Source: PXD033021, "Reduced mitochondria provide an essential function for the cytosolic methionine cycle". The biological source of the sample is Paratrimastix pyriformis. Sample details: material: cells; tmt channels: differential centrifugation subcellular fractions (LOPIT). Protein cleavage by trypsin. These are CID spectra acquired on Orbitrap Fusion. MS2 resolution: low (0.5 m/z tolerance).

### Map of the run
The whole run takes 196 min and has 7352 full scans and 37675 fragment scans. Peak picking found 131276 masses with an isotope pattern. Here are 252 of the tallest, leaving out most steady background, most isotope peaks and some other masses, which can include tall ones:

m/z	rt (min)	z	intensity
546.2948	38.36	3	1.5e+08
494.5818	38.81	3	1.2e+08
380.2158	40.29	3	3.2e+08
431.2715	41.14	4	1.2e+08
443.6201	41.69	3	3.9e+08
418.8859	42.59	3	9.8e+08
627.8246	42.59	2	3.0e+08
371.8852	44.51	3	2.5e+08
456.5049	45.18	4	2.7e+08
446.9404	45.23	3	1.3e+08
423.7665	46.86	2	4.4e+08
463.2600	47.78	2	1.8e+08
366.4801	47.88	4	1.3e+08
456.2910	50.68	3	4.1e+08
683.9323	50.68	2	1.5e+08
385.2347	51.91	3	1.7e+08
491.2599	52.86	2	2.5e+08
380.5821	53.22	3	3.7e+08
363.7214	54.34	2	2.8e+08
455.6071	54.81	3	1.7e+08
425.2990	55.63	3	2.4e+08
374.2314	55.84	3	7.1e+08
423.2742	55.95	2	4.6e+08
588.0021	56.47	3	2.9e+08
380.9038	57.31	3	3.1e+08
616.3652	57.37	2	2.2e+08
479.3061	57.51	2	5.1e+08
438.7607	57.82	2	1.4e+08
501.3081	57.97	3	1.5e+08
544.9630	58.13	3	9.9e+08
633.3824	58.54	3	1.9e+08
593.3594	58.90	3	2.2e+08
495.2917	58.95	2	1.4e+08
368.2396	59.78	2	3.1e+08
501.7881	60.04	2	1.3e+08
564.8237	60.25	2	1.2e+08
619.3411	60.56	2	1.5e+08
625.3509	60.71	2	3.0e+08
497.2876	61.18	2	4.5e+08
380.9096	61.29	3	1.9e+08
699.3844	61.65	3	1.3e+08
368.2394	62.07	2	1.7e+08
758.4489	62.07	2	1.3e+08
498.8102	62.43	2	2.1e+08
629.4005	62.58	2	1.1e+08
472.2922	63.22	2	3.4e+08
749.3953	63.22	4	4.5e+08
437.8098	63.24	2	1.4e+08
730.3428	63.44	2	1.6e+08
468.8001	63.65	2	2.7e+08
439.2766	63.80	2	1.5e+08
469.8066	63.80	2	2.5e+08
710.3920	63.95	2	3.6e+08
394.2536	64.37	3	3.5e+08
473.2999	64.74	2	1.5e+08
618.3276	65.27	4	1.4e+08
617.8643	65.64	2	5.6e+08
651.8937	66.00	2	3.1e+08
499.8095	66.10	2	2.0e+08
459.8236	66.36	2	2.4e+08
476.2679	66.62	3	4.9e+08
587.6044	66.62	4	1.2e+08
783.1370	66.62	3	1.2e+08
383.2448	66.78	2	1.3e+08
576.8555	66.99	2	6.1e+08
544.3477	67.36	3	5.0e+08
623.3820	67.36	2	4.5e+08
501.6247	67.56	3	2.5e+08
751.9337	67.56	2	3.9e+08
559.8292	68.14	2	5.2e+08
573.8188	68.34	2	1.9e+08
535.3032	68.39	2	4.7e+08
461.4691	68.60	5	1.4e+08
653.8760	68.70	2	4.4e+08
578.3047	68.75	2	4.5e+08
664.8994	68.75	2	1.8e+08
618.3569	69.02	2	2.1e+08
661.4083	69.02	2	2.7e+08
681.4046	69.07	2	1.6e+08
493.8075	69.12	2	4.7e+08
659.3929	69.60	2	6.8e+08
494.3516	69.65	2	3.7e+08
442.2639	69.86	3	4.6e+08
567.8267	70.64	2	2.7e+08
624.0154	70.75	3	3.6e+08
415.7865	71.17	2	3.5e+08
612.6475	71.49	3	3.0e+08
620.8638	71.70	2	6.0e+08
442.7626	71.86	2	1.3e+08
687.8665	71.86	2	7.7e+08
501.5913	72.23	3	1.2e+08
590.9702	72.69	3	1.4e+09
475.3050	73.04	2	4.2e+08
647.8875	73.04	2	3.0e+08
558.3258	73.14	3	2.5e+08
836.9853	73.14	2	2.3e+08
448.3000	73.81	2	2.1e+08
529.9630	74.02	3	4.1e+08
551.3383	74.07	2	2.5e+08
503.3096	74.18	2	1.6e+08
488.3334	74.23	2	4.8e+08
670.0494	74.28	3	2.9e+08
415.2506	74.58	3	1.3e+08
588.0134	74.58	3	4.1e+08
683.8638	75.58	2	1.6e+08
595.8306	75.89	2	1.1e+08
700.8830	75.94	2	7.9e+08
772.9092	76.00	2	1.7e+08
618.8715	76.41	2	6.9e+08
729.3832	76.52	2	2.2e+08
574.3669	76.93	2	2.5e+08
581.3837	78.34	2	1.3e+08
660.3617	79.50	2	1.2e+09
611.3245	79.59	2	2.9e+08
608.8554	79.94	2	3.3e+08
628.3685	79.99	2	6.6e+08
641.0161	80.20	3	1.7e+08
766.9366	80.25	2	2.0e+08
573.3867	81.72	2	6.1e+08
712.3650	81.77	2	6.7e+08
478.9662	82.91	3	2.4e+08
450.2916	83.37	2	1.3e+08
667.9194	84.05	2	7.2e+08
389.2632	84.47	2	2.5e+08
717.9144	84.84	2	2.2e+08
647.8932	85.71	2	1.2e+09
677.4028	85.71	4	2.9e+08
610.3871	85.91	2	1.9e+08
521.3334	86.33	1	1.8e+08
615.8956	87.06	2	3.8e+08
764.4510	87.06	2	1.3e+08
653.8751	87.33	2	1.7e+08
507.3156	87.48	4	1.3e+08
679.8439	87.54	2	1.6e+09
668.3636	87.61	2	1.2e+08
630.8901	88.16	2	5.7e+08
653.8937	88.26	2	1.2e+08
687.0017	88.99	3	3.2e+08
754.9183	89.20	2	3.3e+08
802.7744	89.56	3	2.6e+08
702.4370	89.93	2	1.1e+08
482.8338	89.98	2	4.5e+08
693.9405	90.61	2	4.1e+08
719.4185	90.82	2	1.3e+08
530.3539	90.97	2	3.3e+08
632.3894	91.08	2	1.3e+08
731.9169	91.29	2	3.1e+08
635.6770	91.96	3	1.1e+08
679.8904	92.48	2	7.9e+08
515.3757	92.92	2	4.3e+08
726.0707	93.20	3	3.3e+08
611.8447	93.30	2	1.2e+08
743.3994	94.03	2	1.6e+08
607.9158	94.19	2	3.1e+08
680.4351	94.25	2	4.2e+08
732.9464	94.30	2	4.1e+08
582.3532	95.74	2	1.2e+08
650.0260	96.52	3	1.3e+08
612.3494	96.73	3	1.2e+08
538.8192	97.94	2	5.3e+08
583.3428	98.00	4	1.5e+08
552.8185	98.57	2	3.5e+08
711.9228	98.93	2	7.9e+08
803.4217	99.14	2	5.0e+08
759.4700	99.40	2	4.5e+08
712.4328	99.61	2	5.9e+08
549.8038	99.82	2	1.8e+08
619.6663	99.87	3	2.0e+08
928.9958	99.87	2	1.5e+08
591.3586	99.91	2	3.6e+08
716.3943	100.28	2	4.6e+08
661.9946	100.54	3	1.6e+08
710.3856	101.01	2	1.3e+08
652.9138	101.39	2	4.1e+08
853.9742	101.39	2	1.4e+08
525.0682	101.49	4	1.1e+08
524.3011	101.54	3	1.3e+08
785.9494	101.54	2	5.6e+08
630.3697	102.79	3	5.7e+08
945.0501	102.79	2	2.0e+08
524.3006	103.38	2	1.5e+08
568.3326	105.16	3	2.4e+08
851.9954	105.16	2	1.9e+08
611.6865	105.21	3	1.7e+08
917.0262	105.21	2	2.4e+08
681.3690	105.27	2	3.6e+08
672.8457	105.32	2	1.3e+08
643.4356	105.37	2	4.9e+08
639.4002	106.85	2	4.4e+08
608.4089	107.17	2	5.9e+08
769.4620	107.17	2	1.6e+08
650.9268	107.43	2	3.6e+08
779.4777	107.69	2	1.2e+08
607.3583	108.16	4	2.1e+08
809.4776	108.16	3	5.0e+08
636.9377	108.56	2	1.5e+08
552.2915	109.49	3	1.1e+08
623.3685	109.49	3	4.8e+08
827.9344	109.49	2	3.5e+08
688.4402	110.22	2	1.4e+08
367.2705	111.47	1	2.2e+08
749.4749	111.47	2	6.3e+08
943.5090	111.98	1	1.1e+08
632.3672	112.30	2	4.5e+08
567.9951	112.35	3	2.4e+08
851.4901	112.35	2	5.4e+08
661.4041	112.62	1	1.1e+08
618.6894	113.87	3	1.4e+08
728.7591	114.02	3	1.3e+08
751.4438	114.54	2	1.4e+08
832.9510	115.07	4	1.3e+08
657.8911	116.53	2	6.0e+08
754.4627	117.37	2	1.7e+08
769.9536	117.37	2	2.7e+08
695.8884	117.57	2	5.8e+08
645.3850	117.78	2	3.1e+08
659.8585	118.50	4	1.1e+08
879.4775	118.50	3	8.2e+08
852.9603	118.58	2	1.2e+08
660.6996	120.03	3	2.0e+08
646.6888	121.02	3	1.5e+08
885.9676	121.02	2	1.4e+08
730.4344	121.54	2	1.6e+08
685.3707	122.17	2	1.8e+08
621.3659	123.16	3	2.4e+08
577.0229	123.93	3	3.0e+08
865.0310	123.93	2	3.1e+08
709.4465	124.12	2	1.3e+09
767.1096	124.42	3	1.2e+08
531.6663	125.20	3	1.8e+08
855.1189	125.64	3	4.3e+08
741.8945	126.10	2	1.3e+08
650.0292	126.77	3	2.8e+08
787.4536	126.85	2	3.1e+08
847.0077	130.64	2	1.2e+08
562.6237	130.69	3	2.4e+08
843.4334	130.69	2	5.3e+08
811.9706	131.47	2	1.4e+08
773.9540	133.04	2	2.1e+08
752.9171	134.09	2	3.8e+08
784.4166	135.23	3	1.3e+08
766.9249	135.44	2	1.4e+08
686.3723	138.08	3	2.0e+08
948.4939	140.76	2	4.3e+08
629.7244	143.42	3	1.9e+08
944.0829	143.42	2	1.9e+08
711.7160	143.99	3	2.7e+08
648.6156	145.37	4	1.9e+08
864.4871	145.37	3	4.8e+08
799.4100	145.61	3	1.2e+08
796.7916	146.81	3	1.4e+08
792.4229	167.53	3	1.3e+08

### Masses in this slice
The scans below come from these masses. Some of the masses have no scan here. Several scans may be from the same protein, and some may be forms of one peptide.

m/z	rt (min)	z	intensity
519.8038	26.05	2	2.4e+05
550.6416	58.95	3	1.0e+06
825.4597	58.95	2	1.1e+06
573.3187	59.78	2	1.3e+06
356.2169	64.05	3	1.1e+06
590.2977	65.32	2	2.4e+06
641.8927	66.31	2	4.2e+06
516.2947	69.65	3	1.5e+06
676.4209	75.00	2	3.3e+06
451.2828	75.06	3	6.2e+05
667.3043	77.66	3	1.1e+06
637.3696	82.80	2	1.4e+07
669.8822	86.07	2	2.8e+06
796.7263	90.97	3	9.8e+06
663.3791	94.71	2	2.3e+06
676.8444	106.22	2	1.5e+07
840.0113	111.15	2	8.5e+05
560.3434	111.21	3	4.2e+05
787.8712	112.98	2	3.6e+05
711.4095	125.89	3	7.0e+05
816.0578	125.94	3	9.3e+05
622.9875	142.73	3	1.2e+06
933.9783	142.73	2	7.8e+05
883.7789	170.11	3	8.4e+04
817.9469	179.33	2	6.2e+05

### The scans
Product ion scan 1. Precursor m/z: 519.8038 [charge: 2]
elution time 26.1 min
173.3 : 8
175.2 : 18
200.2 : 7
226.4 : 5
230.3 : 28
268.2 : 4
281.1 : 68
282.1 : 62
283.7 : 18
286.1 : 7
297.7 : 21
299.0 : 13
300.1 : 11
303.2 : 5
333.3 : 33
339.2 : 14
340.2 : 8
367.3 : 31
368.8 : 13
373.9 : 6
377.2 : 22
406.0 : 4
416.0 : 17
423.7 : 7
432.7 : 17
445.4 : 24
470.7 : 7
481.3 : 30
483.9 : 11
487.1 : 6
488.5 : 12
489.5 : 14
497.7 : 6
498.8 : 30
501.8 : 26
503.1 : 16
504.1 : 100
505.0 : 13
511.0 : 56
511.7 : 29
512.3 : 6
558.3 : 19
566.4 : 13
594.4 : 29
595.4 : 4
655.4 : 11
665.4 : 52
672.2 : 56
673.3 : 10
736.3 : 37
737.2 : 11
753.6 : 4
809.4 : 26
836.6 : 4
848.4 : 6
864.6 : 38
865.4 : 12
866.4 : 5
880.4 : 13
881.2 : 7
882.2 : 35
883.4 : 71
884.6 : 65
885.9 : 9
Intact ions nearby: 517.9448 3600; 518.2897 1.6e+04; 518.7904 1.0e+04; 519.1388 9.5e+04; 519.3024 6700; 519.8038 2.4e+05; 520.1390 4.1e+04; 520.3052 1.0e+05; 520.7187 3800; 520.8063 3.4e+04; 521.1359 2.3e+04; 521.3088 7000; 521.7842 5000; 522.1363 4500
Explained peaks:
672.2,y(6)
511.0,p-18(2+)
665.4,b(4)
864.6,b(6)
736.3,b(5)
333.3,b(4)(2+)
367.3,b(1)
481.3,b(2)
594.4,b(3)
445.4,y(4)
558.3,y(5)
175.2,y(1)
339.2,a(1)
566.4,a(3)
865.4,b(6) 13C
737.2,b(5) 13C
673.3,y(6) 13C
286.1,y(2)-17
303.2,y(2)
595.4,b(3) 13C
836.6,a(6)
Best match: [TMT6plex]-HNLAAQR (99%)

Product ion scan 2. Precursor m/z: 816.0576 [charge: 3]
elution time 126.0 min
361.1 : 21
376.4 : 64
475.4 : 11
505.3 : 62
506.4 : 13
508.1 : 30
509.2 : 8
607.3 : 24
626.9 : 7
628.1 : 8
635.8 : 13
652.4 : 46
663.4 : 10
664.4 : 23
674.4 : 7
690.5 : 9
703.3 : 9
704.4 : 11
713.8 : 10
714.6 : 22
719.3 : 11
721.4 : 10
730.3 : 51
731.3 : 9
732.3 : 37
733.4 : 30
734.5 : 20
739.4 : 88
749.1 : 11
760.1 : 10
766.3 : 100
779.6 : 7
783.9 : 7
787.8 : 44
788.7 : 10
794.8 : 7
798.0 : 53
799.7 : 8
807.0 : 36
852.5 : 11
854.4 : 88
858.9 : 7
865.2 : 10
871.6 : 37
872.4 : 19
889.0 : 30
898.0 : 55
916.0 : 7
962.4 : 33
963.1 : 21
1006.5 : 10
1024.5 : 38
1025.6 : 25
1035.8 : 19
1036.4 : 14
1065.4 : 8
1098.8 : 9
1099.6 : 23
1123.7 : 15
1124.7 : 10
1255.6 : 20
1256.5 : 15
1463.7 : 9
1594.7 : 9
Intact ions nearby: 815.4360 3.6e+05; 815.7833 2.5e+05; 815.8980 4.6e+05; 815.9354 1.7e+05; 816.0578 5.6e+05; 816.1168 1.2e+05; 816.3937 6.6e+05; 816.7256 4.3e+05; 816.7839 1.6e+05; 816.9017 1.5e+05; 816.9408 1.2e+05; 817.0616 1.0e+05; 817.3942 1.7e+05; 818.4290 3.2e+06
Explained peaks:
854.4,b(13)(2+)
739.4,y(4)
376.4,y(1)
505.3,y(2)
898.0,b(14)(2+)
798.0,b(12)(2+)
730.3,b(4)
652.4,y(3)
732.3,b(11)(2+)
962.4,b(15)-18(2+)
889.0,b(14)-18(2+)
1035.8,b(16)(2+)
506.4,y(2) 13C
852.5,y(5)
721.4,y(4)-18
1463.7,b(11)
731.3,b(4) 13C
1594.7,b(12)
858.9,y(13)(2+)
Best match: [TMT6plex]-YSSYPSSSMEDMISFEK[TMT6plex] (99%)

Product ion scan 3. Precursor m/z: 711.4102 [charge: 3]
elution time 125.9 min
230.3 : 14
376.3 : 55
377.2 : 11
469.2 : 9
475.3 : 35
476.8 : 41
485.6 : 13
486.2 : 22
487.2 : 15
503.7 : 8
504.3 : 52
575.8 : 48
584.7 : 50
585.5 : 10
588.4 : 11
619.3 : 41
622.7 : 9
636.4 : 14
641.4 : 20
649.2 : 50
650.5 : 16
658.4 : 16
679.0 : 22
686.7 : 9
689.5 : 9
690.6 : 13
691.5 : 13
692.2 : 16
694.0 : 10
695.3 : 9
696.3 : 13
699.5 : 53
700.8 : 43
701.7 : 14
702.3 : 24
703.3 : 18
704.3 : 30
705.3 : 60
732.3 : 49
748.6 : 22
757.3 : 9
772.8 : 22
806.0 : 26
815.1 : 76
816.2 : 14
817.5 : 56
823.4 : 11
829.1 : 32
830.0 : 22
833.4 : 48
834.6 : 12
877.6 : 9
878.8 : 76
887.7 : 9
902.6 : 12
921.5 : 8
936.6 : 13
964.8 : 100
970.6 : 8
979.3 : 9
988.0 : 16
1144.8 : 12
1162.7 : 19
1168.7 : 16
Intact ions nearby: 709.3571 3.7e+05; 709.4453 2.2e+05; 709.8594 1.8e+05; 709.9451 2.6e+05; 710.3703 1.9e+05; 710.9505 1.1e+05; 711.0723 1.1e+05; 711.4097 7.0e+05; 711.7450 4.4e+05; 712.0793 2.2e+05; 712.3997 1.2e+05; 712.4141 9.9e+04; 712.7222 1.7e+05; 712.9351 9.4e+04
Explained peaks:
878.8,b(13)(2+)
815.1,b(12)(2+)
705.3,p-18(3+)
817.5,b(5)
376.3,y(1)
504.3,y(2)
584.7,y(8)(2+)
732.3,y(4)
833.4,y(5)
700.8,b(10)(2+)
619.3,y(3)
829.1,y(12)(2+)
704.3,b(4)
806.0,b(12)-18(2+)
748.6,b(11)-18(2+)
486.2,y(2)-18 or y(6)(2+)
641.4,b(9)-18(2+)
1162.7,b(8)
658.4,y(9)(2+)
1168.7,y(8)
650.5,b(9)(2+)
936.6,a(6)
834.6,y(5) 13C
902.6,y(13)(2+)
377.2,y(1) 13C
757.3,b(11)(2+)
970.6,y(6)
Best match: [TMT6plex]-VFVELFPTHTLDQK[TMT6plex] (99%)

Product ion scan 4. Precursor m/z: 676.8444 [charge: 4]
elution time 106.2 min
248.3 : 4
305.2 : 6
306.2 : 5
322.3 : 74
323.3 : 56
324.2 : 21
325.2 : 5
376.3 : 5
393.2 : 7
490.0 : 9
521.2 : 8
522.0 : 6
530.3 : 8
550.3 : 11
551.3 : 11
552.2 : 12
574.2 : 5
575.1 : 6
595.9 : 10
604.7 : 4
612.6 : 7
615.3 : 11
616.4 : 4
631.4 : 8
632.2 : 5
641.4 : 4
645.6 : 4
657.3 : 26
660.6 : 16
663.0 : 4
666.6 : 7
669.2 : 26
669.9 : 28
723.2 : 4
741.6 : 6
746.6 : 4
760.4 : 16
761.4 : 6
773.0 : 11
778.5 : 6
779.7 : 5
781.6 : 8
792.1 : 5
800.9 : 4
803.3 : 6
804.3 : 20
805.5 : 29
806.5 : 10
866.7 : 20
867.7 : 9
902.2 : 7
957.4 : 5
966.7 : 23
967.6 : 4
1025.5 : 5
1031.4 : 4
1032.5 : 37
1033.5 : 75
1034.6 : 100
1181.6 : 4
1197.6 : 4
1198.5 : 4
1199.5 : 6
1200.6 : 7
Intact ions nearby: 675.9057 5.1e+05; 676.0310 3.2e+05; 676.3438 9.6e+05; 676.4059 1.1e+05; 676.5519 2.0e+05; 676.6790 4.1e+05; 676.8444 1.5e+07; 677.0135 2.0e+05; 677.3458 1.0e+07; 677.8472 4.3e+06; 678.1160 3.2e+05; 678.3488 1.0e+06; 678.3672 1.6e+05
Explained peaks: none
Best match: not identified

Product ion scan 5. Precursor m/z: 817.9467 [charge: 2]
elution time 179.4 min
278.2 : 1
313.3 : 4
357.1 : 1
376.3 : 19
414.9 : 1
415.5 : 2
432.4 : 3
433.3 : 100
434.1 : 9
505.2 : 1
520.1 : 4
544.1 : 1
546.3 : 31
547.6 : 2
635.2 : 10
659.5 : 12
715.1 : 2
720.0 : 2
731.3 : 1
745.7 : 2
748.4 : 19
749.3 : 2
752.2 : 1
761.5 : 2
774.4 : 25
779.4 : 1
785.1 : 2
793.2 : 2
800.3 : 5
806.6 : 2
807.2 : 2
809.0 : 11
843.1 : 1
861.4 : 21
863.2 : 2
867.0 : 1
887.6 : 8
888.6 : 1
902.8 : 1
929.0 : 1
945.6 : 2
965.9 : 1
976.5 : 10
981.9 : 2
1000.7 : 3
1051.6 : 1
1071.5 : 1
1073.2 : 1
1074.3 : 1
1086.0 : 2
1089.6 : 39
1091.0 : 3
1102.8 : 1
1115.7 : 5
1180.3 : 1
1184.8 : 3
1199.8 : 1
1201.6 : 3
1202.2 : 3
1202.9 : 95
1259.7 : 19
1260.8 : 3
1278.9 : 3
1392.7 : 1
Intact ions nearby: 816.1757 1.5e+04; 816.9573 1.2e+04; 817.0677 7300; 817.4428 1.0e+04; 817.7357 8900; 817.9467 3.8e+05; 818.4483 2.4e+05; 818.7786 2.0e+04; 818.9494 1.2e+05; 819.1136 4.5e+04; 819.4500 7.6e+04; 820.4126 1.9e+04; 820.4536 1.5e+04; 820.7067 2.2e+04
Explained peaks:
433.3,y(2)
1202.9,b(10)
1089.6,b(9)
546.3,y(3)
774.4,y(5)
861.4,b(7)
376.3,y(1)
1259.7,b(11)
748.4,b(6)
659.5,y(4)
809.0,p-18(2+)
976.5,b(8)
635.2,b(5)
434.1,y(2) 13C
887.6,y(6)
1115.7,y(8)
520.1,b(4)
1184.8,b(10)-18
1000.7,y(7)
1278.9,y(9)
761.5,y(11)(2+)
749.3,b(6) 13C
888.6,y(6) 13C
Best match: [Acetyl]-AENYDLLDLLGK[TMT6plex] (99%)

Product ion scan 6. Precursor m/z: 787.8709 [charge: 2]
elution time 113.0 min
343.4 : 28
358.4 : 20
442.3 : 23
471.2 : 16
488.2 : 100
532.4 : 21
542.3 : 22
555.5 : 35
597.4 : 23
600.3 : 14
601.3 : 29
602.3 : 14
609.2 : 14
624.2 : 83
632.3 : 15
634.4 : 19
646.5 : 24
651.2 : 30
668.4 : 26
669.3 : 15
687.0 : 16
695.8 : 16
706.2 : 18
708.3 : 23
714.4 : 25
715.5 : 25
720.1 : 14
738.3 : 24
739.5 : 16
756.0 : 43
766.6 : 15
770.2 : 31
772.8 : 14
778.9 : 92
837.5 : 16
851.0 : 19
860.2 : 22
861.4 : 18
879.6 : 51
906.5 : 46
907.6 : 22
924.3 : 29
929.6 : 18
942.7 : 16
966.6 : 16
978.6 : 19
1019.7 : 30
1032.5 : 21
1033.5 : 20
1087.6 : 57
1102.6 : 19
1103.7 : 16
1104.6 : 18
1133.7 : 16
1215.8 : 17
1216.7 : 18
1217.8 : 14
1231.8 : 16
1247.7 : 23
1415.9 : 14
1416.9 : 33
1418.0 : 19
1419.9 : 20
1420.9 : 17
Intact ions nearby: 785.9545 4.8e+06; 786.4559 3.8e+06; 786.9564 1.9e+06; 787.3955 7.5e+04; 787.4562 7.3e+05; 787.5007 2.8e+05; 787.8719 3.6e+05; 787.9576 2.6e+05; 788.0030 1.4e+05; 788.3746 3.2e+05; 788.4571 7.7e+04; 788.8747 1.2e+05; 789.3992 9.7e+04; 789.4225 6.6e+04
Explained peaks:
488.2,y(4)
778.9,p-18(2+)
624.2,y(11)(2+)
1087.6,b(10)
906.5,b(9)-18
651.2,y(5)
924.3,b(9)
738.3,b(7)
708.3,y(6)
1247.7,y(11)
907.6,b(9)-18 13C
966.6,y(8)
837.5,y(7)
471.2,y(4)-17
609.2,b(6)
Best match: [Acetyl]-ADVPALEEGYPTDR (90%)

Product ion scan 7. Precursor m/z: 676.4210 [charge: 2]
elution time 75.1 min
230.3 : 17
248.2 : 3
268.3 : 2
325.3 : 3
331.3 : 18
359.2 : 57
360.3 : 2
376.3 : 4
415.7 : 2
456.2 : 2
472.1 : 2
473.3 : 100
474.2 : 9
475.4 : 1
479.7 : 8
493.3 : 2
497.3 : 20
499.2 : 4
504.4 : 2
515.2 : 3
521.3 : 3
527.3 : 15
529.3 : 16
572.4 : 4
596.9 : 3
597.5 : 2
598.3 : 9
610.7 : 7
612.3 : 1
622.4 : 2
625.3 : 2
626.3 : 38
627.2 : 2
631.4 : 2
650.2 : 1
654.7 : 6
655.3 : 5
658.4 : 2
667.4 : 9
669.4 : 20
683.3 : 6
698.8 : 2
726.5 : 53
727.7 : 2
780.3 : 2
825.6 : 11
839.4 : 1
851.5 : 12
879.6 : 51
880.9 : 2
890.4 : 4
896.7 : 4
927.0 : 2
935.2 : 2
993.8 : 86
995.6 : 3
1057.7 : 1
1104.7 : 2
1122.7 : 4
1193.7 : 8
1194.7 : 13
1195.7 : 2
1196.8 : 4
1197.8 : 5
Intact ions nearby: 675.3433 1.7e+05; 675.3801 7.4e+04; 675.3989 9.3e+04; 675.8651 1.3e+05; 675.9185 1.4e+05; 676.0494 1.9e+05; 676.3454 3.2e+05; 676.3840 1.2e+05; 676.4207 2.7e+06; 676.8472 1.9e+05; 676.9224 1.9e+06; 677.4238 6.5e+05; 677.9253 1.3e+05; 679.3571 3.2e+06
Explained peaks:
473.3,y(2)
993.8,y(8)
359.2,b(1)
726.5,y(5)
879.6,b(7)
626.3,b(4)
497.3,y(8)(2+)
669.4,y(4)
331.3,a(1)
527.3,b(3)
851.5,a(7)
825.6,y(6)
598.3,a(4)
474.2,y(2) 13C
667.4,p-18(2+)
683.3,b(5)
655.3,a(5)
376.3,y(1)
896.7,y(7)
499.2,a(3)
572.4,y(3)
627.2,b(4) 13C
360.3,b(1) 13C
Best match: [TMT6plex]-EPAVGPVPK[TMT6plex] (99%)

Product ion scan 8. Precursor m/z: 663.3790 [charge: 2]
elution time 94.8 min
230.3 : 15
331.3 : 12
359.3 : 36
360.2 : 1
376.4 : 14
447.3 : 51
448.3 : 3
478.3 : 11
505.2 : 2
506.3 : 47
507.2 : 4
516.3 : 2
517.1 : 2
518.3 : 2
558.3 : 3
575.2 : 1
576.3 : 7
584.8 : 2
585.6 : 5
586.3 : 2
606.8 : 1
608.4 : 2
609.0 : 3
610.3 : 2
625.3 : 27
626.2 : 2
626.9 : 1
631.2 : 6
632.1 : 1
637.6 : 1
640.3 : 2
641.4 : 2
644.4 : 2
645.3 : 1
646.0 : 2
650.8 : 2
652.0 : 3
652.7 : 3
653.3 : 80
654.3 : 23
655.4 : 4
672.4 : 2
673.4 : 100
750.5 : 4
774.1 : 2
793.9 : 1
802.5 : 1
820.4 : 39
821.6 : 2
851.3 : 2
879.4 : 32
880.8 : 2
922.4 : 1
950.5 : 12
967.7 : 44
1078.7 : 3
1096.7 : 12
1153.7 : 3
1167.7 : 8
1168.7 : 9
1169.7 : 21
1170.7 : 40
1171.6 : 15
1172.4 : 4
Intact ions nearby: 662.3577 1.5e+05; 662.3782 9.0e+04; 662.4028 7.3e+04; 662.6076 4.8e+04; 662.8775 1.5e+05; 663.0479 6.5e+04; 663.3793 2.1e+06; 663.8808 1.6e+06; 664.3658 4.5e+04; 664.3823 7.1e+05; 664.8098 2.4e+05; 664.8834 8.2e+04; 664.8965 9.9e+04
Explained peaks:
673.4,y(4)
653.3,b(3)
447.3,y(2)
506.3,b(2)
967.7,y(6)
820.4,y(5)
359.3,b(1)
879.4,b(5)
625.3,a(3)
376.4,y(1)
331.3,a(1)
950.5,b(6)
478.3,a(2)
576.3,y(3)
507.2,b(2) 13C
750.5,b(4)
448.3,y(2) 13C
802.5,y(5)-18
360.2,b(1) 13C
Best match: [TMT6plex]-EFFPEAK[TMT6plex] (99%)

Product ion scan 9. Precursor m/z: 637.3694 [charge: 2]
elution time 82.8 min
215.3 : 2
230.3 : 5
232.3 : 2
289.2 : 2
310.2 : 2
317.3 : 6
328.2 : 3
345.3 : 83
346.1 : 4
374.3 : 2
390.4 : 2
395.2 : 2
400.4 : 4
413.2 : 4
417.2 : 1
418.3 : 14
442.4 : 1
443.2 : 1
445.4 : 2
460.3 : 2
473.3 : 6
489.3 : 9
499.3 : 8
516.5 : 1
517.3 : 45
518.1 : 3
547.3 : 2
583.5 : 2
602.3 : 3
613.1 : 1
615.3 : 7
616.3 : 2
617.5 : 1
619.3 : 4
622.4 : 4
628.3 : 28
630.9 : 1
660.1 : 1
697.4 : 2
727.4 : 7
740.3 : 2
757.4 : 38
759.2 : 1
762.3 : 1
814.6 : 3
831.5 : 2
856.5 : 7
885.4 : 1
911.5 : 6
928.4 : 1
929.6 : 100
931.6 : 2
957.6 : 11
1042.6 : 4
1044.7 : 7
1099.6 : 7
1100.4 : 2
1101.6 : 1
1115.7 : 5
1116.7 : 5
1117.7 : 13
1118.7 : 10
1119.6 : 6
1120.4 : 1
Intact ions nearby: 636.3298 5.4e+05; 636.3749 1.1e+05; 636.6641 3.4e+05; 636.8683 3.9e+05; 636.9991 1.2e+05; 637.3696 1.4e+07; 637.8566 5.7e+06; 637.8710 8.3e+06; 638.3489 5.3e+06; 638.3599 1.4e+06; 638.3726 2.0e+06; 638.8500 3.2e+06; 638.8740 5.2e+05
Explained peaks:
929.6,b(7)
345.3,y(3)
517.3,b(3)
757.4,y(7)
628.3,p-18(2+)
418.3,b(2)
957.6,y(9)
489.3,a(3)
499.3,b(3)-18
1099.6,b(9)
727.4,b(5)
856.5,y(8)
317.3,b(1)
911.5,b(7)-18
1042.6,b(8)
400.4,b(2)-18
328.2,y(3)-17
814.6,b(6)
740.3,y(7)-17
390.4,a(2)
Best match: [TMT6plex]-STVPLSDLGR (99%)

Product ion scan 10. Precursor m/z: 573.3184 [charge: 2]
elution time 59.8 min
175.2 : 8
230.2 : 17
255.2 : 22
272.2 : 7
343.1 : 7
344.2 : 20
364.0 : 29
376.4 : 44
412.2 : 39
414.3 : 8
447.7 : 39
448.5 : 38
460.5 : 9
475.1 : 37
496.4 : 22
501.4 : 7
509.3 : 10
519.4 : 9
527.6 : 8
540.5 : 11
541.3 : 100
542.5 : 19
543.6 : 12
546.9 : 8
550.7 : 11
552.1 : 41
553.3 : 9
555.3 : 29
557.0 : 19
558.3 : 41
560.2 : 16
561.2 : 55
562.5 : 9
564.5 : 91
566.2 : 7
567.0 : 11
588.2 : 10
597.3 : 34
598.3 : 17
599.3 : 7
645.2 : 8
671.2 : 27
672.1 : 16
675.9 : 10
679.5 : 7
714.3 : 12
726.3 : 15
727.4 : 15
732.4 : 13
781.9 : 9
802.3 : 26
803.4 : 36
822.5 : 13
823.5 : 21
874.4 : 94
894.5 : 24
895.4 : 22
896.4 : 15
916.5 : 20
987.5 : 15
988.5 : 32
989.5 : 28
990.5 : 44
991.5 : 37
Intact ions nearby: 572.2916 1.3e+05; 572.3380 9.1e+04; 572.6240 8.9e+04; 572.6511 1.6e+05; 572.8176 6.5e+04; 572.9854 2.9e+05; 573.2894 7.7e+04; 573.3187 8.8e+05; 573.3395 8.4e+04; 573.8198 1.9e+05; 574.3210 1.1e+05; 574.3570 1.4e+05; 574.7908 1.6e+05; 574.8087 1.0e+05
Explained peaks:
874.4,b(7)
564.5,p-18(2+)
558.3,y(6)
475.1,b(2)
803.4,b(6)
671.2,y(7)
802.3,y(8)
344.2,b(1)
560.2,a(3)
732.4,b(5)
714.3,b(5)-18
588.2,b(3)
414.3,y(4)
645.2,b(4)
175.2,y(1)
343.1,y(3)
272.2,y(2)
Best match: [TMT6plex]-NMLGSAAPR (99%)

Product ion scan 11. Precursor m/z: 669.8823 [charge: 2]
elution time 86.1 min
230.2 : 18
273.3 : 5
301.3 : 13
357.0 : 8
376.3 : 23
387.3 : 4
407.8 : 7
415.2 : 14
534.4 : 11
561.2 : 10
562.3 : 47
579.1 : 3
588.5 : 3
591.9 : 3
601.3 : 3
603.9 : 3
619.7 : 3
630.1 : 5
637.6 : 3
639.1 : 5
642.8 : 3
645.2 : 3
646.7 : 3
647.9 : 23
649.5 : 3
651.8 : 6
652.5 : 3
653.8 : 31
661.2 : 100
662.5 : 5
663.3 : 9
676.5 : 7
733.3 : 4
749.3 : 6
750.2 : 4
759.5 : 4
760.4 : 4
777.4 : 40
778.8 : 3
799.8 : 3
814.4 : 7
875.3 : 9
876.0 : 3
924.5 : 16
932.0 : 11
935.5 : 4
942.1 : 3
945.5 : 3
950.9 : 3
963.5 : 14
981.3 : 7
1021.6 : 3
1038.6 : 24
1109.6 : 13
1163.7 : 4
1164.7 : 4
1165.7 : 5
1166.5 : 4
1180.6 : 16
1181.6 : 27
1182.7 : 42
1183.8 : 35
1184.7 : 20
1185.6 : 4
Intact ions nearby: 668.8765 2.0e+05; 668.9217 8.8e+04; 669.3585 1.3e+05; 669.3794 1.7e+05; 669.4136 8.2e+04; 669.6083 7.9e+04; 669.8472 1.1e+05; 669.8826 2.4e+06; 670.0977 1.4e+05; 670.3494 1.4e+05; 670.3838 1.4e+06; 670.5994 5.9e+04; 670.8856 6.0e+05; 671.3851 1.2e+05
Explained peaks:
661.2,p-18(2+)
562.3,y(2) or b(3)
777.4,y(4)
1038.6,y(6)
376.3,y(1)
924.5,y(5)
415.2,b(2)
963.5,b(6)
301.3,b(1)
534.4,a(3)
663.3,y(3)
676.5,b(4)
273.3,a(1)
387.3,a(2)
945.5,b(6)-18
Best match: [TMT6plex]-ANFNTWK[TMT6plex] (99%)

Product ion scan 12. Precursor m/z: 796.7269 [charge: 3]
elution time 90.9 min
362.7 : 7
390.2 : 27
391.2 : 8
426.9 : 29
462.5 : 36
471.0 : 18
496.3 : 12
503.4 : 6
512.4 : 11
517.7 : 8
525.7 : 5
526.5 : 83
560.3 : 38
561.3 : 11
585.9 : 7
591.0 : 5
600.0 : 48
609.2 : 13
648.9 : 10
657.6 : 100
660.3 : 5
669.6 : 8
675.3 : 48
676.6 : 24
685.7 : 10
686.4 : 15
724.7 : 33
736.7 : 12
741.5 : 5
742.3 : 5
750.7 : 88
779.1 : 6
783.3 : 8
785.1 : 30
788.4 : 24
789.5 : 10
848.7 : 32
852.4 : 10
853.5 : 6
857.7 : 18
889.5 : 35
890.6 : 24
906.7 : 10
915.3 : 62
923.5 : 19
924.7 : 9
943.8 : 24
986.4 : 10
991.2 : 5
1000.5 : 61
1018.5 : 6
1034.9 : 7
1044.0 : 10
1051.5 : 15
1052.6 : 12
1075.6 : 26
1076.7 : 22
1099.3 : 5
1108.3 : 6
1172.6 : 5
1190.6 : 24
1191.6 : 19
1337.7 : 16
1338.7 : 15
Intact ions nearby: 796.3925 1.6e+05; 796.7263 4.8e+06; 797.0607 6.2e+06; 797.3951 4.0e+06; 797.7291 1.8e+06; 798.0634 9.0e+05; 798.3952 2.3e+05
Explained peaks:
657.6,b(9)(2+)
750.7,b(11)(2+)
526.5,b(7)(2+)
915.3,b(14)(2+)
1000.5,b(16)(2+)
600.0,b(8)(2+)
675.3,y(6)
560.3,y(5)
462.5,b(6)(2+)
889.5,y(8)
426.9,b(5)(2+)
390.2,y(3)
1075.6,y(10)
1190.6,y(11)
943.8,b(15)(2+)
788.4,y(7)
1076.7,y(10) 13C
923.5,b(6)
1191.6,y(11) 13C
857.7,b(13)(2+)
1337.7,y(12)
1051.5,b(7)
1338.7,y(12) 13C
1052.6,b(7) 13C
496.3,b(2)
561.3,y(5) 13C
1044.0,b(17)(2+)
789.5,y(7) 13C
852.4,b(5)
924.7,b(6) 13C
391.2,y(3) 13C
669.6,y(12)(2+)
362.7,b(4)(2+)
853.5,b(5) 13C
1018.5,y(9)
503.4,y(4)
741.5,b(11)-18(2+)
1172.6,y(11)-18
660.3,y(12)-18(2+)
Best match: [TMT6plex]-EHIDQAQFDGETLDGLSQR (99%)

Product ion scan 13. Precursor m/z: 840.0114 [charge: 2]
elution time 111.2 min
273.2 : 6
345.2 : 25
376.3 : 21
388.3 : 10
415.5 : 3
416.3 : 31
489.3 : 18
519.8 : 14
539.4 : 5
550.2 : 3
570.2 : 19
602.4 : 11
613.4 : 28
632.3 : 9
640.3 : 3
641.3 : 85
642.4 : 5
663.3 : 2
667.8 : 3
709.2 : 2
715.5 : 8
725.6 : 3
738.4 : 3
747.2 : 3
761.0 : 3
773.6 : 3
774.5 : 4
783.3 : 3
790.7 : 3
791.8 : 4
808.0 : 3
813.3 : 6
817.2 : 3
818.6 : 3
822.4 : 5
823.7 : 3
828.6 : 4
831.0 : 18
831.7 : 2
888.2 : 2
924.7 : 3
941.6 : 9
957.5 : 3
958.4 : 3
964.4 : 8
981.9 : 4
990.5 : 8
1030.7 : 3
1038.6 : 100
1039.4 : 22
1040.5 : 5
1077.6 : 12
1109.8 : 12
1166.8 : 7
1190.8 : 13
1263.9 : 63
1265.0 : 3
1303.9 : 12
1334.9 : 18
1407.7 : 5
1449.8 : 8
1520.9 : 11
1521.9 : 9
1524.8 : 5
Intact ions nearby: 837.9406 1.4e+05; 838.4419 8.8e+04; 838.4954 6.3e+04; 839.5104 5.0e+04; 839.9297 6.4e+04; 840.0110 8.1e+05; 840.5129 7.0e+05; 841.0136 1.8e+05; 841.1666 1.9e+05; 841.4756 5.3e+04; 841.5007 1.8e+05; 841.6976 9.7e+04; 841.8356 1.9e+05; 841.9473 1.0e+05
Explained peaks:
1038.6,y(7)
641.3,b(5)
1263.9,y(10)
416.3,b(2)
613.4,a(5)
345.2,b(1)
376.3,y(1)
570.2,b(4)
489.3,y(2)
831.0,p-18(2+)
1334.9,y(11)
519.8,y(7)(2+)
1190.8,b(10)
1303.9,b(11)
1077.6,b(9)
1109.8,y(8)
602.4,y(3)
388.3,a(2)
941.6,y(6)
632.3,y(10)(2+)
964.4,b(8)
715.5,y(4)
1166.8,y(9)
642.4,b(5) 13C
738.4,b(6)
667.8,y(11)(2+)
1265.0,y(10) 13C
Best match: [TMT6plex]-DAPGAPPELILK[TMT6plex] (99%)

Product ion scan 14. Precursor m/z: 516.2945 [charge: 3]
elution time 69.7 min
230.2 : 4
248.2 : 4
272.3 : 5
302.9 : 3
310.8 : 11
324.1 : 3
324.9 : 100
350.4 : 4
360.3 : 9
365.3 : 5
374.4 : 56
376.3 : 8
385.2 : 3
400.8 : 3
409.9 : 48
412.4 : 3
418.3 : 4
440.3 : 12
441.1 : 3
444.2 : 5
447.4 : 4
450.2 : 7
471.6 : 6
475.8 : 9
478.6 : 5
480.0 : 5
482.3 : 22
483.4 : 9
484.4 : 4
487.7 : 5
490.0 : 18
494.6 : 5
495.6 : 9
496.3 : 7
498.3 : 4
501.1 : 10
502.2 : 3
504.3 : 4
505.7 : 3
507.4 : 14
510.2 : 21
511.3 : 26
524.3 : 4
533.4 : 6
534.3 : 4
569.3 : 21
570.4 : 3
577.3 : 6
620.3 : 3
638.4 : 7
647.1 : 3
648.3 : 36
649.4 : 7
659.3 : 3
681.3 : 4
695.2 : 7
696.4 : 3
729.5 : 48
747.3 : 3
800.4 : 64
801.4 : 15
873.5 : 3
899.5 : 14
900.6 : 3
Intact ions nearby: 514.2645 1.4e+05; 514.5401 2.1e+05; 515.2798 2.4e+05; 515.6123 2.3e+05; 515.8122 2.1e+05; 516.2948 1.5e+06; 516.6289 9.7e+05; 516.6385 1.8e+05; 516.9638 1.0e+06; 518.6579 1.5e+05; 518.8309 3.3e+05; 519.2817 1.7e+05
Explained peaks:
324.9,b(4)(2+)
800.4,y(7)
374.4,b(5)(2+)
729.5,y(6) or b(5)-18
409.9,b(6)(2+)
648.3,b(4)
511.3,b(3)
482.3,y(4)
569.3,y(5)
490.0,b(7)(2+)
801.4,y(7) 13C
899.5,y(8)
440.3,b(2)
483.4,y(4) 13C
649.4,b(4) 13C
638.4,b(10)(2+)
533.4,b(8)(2+)
272.3,y(2)
900.6,y(8) 13C
385.2,y(3)
441.1,b(2) 13C
570.4,y(5) 13C
Best match: [TMT6plex]-PIAHVAC[Carbamidomethyl]SPLPR (99%)

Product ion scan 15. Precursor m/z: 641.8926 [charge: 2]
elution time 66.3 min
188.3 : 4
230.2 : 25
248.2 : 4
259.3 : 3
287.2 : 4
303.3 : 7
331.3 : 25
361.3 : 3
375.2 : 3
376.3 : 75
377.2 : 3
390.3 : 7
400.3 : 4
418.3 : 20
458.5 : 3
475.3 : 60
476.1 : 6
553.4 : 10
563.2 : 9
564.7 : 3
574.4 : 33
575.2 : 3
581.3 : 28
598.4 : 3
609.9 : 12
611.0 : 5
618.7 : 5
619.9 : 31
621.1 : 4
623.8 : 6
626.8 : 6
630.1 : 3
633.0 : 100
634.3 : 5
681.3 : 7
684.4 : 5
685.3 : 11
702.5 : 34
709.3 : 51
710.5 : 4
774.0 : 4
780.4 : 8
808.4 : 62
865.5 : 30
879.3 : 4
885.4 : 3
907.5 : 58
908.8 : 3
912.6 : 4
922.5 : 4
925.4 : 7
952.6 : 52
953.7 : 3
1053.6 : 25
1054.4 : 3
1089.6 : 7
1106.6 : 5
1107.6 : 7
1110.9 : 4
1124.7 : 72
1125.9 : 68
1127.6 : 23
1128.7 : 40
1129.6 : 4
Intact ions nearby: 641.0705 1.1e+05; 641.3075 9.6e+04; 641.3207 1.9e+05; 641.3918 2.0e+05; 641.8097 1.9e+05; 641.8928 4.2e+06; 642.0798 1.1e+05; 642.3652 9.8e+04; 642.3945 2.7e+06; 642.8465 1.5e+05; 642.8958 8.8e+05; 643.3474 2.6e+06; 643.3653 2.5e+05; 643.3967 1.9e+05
Explained peaks:
633.0,p-18(2+)
376.3,y(1)
808.4,b(5)
475.3,y(2)
907.5,b(6)
952.6,y(6)
709.3,b(4)
702.5,y(4)
574.4,y(3)
865.5,y(5)
581.3,b(3)
331.3,b(1)
418.3,b(2)
553.4,a(3)
563.2,b(3)-18
780.4,a(5)
390.3,a(2)
303.3,a(1)
476.1,y(2) 13C
684.4,y(4)-18
400.3,b(2)-18
953.7,y(6) 13C
377.2,y(1) 13C
Best match: [TMT6plex]-TSYQVVK[TMT6plex] (99%)

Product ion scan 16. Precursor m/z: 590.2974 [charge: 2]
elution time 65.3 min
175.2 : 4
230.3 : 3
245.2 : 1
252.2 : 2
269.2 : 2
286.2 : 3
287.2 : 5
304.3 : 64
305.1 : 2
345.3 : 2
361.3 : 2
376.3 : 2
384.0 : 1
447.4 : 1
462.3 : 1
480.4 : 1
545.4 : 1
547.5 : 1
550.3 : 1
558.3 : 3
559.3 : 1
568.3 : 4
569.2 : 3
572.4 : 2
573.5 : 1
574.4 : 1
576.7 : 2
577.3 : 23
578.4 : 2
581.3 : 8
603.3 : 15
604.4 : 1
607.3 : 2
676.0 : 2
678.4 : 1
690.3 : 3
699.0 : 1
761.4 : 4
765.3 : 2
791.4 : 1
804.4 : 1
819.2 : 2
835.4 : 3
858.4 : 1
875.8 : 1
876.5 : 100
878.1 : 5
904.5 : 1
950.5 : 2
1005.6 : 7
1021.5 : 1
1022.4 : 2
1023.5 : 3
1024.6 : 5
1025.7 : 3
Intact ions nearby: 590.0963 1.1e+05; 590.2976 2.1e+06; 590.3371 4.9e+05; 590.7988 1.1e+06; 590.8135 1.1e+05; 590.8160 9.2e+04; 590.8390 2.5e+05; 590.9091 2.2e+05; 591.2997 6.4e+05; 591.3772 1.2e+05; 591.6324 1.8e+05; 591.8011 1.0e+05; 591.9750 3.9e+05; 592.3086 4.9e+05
Explained peaks:
876.5,b(6)
304.3,y(2)
577.3,b(3)
603.3,y(5)
581.3,p-18(2+)
1005.6,b(7)
287.2,y(2)-17
175.2,y(1)
761.4,b(5)
286.2,y(2)-18
690.3,b(4)
578.4,b(3) 13C
604.4,y(5) 13C
Best match: [TMT6plex]-MTDIADER (99%)

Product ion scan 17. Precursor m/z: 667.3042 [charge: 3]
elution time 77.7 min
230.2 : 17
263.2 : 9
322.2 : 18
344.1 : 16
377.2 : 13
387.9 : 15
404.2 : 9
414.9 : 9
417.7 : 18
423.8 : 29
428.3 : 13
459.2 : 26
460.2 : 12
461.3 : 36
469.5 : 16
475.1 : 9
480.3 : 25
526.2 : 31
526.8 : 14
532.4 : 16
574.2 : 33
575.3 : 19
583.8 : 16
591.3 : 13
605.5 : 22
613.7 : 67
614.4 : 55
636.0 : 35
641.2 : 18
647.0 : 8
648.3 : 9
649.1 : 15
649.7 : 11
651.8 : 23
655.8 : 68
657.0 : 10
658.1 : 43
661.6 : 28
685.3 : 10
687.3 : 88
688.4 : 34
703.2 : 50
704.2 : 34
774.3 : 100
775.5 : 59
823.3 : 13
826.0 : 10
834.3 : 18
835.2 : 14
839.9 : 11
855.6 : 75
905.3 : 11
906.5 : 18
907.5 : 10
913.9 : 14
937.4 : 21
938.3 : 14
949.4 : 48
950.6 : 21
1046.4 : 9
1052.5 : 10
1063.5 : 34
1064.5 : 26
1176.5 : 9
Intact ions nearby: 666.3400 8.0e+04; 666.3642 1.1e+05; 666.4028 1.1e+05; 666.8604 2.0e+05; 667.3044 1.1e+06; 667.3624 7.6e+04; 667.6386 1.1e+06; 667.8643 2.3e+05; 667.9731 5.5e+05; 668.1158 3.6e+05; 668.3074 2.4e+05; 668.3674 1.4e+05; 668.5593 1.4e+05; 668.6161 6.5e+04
Explained peaks:
774.3,y(6)
687.3,b(5)
613.7,b(9)(2+)
703.2,y(5)
949.4,b(7)
461.3,b(3)
688.4,b(5) 13C
1063.5,b(8)
574.2,y(4)
526.2,y(8)(2+)
661.6,p-18(3+)
1064.5,b(8) 13C
459.2,y(3)
950.6,b(7) 13C
937.4,y(7)
322.2,y(2)
834.3,b(6)
230.2,y(3)(2+)
583.8,y(9)(2+)
469.5,y(7)(2+)
532.4,b(8)(2+)
387.9,y(6)(2+)
913.9,b(14)(2+)
938.3,y(7) 13C
839.9,b(13)(2+)
685.3,y(5)-18
475.1,b(7)(2+)
404.2,b(2)
648.3,y(10)-18(2+)
Best match: [TMT6plex]-SSGPEFDNYAEDHFR (99%)

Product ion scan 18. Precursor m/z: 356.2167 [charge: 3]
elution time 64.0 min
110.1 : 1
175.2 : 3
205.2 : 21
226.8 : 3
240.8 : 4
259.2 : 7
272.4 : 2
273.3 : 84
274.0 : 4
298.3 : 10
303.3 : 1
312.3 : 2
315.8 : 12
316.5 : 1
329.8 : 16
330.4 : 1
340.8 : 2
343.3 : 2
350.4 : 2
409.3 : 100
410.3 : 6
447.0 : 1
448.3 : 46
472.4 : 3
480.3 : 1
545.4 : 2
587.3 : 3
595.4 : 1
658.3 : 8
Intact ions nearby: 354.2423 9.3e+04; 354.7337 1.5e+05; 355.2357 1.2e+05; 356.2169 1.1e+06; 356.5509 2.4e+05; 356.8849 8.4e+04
Explained peaks:
409.3,y(3)
273.3,a(1)
448.3,b(2)
205.2,y(3)(2+)
329.8,b(4)(2+)
658.3,b(4)
410.3,y(3) 13C
175.2,y(1)
312.3,y(2)
545.4,b(3)
350.4,p-18(3+)
110.1,imm(H)
Best match: [TMT6plex]-AFPIPHR (80%); else something else (20%)

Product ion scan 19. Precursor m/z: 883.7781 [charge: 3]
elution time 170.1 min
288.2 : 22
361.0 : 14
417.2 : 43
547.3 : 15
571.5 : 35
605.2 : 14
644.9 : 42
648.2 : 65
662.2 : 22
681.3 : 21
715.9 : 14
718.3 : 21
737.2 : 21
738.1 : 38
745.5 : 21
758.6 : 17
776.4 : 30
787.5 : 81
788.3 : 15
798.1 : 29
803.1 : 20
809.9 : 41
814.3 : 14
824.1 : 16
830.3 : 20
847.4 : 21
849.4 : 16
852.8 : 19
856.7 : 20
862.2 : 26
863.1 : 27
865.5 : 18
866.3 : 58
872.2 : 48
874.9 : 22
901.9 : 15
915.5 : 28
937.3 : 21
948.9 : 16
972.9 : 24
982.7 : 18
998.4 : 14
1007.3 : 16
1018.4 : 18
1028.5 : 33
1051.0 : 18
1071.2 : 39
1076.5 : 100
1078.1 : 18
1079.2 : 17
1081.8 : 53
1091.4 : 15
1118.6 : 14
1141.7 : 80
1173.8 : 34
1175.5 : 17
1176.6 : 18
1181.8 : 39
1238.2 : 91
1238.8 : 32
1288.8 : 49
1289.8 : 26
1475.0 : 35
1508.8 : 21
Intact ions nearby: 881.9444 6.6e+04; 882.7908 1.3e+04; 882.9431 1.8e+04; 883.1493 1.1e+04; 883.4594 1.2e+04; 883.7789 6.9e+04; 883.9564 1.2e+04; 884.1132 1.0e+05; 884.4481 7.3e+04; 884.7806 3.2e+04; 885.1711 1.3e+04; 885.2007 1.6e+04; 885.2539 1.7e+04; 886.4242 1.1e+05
Explained peaks:
1076.5,y(9)
1238.2,b(20)(2+)
787.5,b(12)(2+)
1141.7,b(9)
648.2,y(5)
1081.8,b(17)(2+)
1288.8,b(10)
417.2,y(3)
644.9,b(10)(2+)
1181.8,b(19)(2+)
738.1,b(11)(2+)
571.5,b(9)(2+)
1028.5,b(8)
776.4,y(6)
915.5,b(7)
1289.8,b(10) 13C
288.2,y(2)
681.3,y(11)(2+)
1508.8,y(12)
847.4,y(7)
1175.5,y(10)
901.9,b(14)(2+)
Best match: [TMT6plex]-IDVDAGDLIFWVNDAQC[Carbamidomethyl]AEIR (99%)

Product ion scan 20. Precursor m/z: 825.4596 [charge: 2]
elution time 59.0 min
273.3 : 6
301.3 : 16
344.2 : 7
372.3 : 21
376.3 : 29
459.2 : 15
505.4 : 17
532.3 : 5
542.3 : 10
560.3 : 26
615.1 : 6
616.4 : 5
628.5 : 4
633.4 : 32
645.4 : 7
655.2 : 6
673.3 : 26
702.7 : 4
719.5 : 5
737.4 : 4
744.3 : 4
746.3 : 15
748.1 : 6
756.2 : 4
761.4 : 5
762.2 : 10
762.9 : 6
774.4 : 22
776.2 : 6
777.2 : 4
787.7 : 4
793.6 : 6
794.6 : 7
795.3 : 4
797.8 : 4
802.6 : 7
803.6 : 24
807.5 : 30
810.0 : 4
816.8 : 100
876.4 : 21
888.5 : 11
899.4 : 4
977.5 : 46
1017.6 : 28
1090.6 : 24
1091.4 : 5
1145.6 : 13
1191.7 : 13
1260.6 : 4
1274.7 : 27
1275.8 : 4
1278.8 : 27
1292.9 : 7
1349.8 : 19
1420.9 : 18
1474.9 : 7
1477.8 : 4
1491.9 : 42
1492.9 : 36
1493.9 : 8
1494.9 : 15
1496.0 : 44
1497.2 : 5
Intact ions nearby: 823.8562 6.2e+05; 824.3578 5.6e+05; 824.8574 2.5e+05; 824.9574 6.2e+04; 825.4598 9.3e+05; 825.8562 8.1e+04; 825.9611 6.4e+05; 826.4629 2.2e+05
Explained peaks:
816.8,p-18(2+)
977.5,y(6)
633.4,y(3)
376.3,y(1)
1017.6,b(8)
1274.7,b(10)
1278.8,y(9)
560.3,b(4)
673.3,b(5)
1090.6,y(7)
774.4,b(6)
876.4,y(5)
372.3,b(2)
1349.8,y(10)
505.4,y(2)
301.3,b(1)
459.2,b(3)
1191.7,y(8)
1145.6,b(9)
888.5,b(7)
542.3,b(4)-18
645.4,a(5)
344.2,a(2)
273.3,a(1)
532.3,a(4)
616.4,y(3)-17
1260.6,y(9)-18
1275.8,b(10) 13C
Best match: [TMT6plex]-AASTLTNEQEK[TMT6plex] (99%)

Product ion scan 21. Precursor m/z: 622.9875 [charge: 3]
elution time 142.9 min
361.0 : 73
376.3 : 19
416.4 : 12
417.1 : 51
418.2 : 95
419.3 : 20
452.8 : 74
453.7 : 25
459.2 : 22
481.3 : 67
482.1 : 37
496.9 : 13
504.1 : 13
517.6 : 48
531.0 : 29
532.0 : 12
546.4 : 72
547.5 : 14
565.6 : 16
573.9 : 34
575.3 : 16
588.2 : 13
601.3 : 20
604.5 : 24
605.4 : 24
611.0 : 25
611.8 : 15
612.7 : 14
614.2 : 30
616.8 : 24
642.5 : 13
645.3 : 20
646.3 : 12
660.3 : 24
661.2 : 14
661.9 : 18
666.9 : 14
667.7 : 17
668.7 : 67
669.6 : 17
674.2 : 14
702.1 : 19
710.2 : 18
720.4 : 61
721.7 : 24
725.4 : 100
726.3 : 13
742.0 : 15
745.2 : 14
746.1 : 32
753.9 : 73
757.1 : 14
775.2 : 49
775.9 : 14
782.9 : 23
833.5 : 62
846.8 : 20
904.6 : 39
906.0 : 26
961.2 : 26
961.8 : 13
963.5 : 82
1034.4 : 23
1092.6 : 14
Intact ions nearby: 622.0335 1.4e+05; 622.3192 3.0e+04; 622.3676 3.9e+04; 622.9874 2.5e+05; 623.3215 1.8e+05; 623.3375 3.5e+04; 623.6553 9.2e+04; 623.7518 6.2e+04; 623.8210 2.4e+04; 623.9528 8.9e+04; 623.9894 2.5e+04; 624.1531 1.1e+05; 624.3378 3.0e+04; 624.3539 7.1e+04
Explained peaks:
725.4,b(11)(2+)
418.2,y(4)
963.5,y(9)
753.9,b(12)(2+)
361.0,y(3)
668.7,b(10)(2+)
481.3,b(7)(2+)
833.5,b(5)
720.4,b(4)
775.2,y(7)
517.6,y(10)(2+)
904.6,b(6)
531.0,y(5)
604.5,b(9)(2+)
660.3,y(6)
1034.4,y(10)
846.8,b(14)(2+)
419.3,y(4) 13C
1092.6,b(8)
532.0,y(5) 13C
Best match: [TMT6plex]-VDYIIAGMDEIGGER (99%)

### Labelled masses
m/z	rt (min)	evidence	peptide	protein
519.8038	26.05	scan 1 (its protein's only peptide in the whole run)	[TMT6plex]-HNLAAQR	RluA family pseudouridine synthase (A0ABQ8UJQ1) (rests on one peptide)
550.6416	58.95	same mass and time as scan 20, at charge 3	[TMT6plex]-AASTLTNEQEK[TMT6plex]	DnaJ subfamily B member 14 (A0ABQ8UPD2)
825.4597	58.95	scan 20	[TMT6plex]-AASTLTNEQEK[TMT6plex]	DnaJ subfamily B member 14 (A0ABQ8UPD2)
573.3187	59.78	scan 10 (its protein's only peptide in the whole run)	[TMT6plex]-NMLGSAAPR	Uncharacterized protein (A0ABQ8UVE9) (rests on one peptide)
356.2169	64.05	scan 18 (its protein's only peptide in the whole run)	[TMT6plex]-AFPIPHR (uncertain)	B12 binding domain protein (A0ABQ8UFC7), if the peptide is right (rests on one peptide)
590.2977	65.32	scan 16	[TMT6plex]-MTDIADER	Thioredoxin domain (A0ABQ8UDM0)
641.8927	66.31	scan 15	[TMT6plex]-TSYQVVK[TMT6plex]	Battenin (A0ABQ8ULC4)
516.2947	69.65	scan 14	[TMT6plex]-PIAHVAC[Carbamidomethyl]SPLPR	Histidine phosphatase family protein (A0ABQ8UPT9)
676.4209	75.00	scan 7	[TMT6plex]-EPAVGPVPK[TMT6plex]	Battenin (A0ABQ8ULC4)
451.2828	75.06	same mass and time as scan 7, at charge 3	[TMT6plex]-EPAVGPVPK[TMT6plex]	Battenin (A0ABQ8ULC4)
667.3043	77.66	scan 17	[TMT6plex]-SSGPEFDNYAEDHFR	DnaJ subfamily B member 14 (A0ABQ8UPD2)
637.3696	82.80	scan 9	[TMT6plex]-STVPLSDLGR	Histidine phosphatase family protein (A0ABQ8UPT9)
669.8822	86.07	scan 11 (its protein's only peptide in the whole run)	[TMT6plex]-ANFNTWK[TMT6plex]	Nucleoside hydrolase (A0ABQ8UEM3) (rests on one peptide)
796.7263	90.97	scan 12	[TMT6plex]-EHIDQAQFDGETLDGLSQR	Histidine phosphatase family protein (A0ABQ8UPT9)
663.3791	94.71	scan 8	[TMT6plex]-EFFPEAK[TMT6plex]	Thioredoxin domain (A0ABQ8UDM0)
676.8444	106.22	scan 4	unlabelled	-
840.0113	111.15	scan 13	[TMT6plex]-DAPGAPPELILK[TMT6plex]	Battenin (A0ABQ8ULC4)
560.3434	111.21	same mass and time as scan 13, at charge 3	[TMT6plex]-DAPGAPPELILK[TMT6plex]	Battenin (A0ABQ8ULC4)
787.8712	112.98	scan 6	[Acetyl]-ADVPALEEGYPTDR	TNF-receptor-associated factor 1 (A0ABQ8UMT6)
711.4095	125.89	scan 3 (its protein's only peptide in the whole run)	[TMT6plex]-VFVELFPTHTLDQK[TMT6plex]	Uncharacterized protein (A0ABQ8UJ43) (rests on one peptide)
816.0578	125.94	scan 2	[TMT6plex]-YSSYPSSSMEDMISFEK[TMT6plex]	DnaJ subfamily B member 14 (A0ABQ8UPD2)
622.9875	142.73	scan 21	[TMT6plex]-VDYIIAGMDEIGGER	Thioredoxin domain (A0ABQ8UDM0)
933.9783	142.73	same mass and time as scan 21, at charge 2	[TMT6plex]-VDYIIAGMDEIGGER	Thioredoxin domain (A0ABQ8UDM0)
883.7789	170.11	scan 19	[TMT6plex]-IDVDAGDLIFWVNDAQC[Carbamidomethyl]AEIR	TNF-receptor-associated factor 1 (A0ABQ8UMT6)
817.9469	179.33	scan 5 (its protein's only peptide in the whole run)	[Acetyl]-AENYDLLDLLGK[TMT6plex]	non-specific serine/threonine protein kinase (A0ABQ8UHB3) (rests on one peptide)

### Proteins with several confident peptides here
- Scans 2, 17 and 20: 3 peptides of DnaJ subfamily B member 14 (PAPYR_2472, A0ABQ8UPD2). These scans cover residues 97-107, 214-230 and 264-278 of its 333 residues.
- Scans 6 and 19: 2 peptides of TNF-receptor-associated factor 1 (PAPYR_4184, A0ABQ8UMT6). These scans cover residues 2-15 and 410-430 of its 461 residues.
- Scans 7, 13 and 15: 3 peptides of Battenin (PAPYR_4760, A0ABQ8ULC4). These scans cover residues 24-32, 499-505 and 542-553 of its 583 residues.
- Scans 8, 16 and 21: 3 peptides of Thioredoxin domain (PAPYR_7167, A0ABQ8UDM0). These scans cover residues 64-78 and 145-159 of its 189 residues.
- Scans 9, 12 and 14: 3 peptides of Histidine phosphatase family protein (PAPYR_4111, A0ABQ8UPT9). These scans cover residues 36-45, 59-70 and 139-157 of its 240 residues.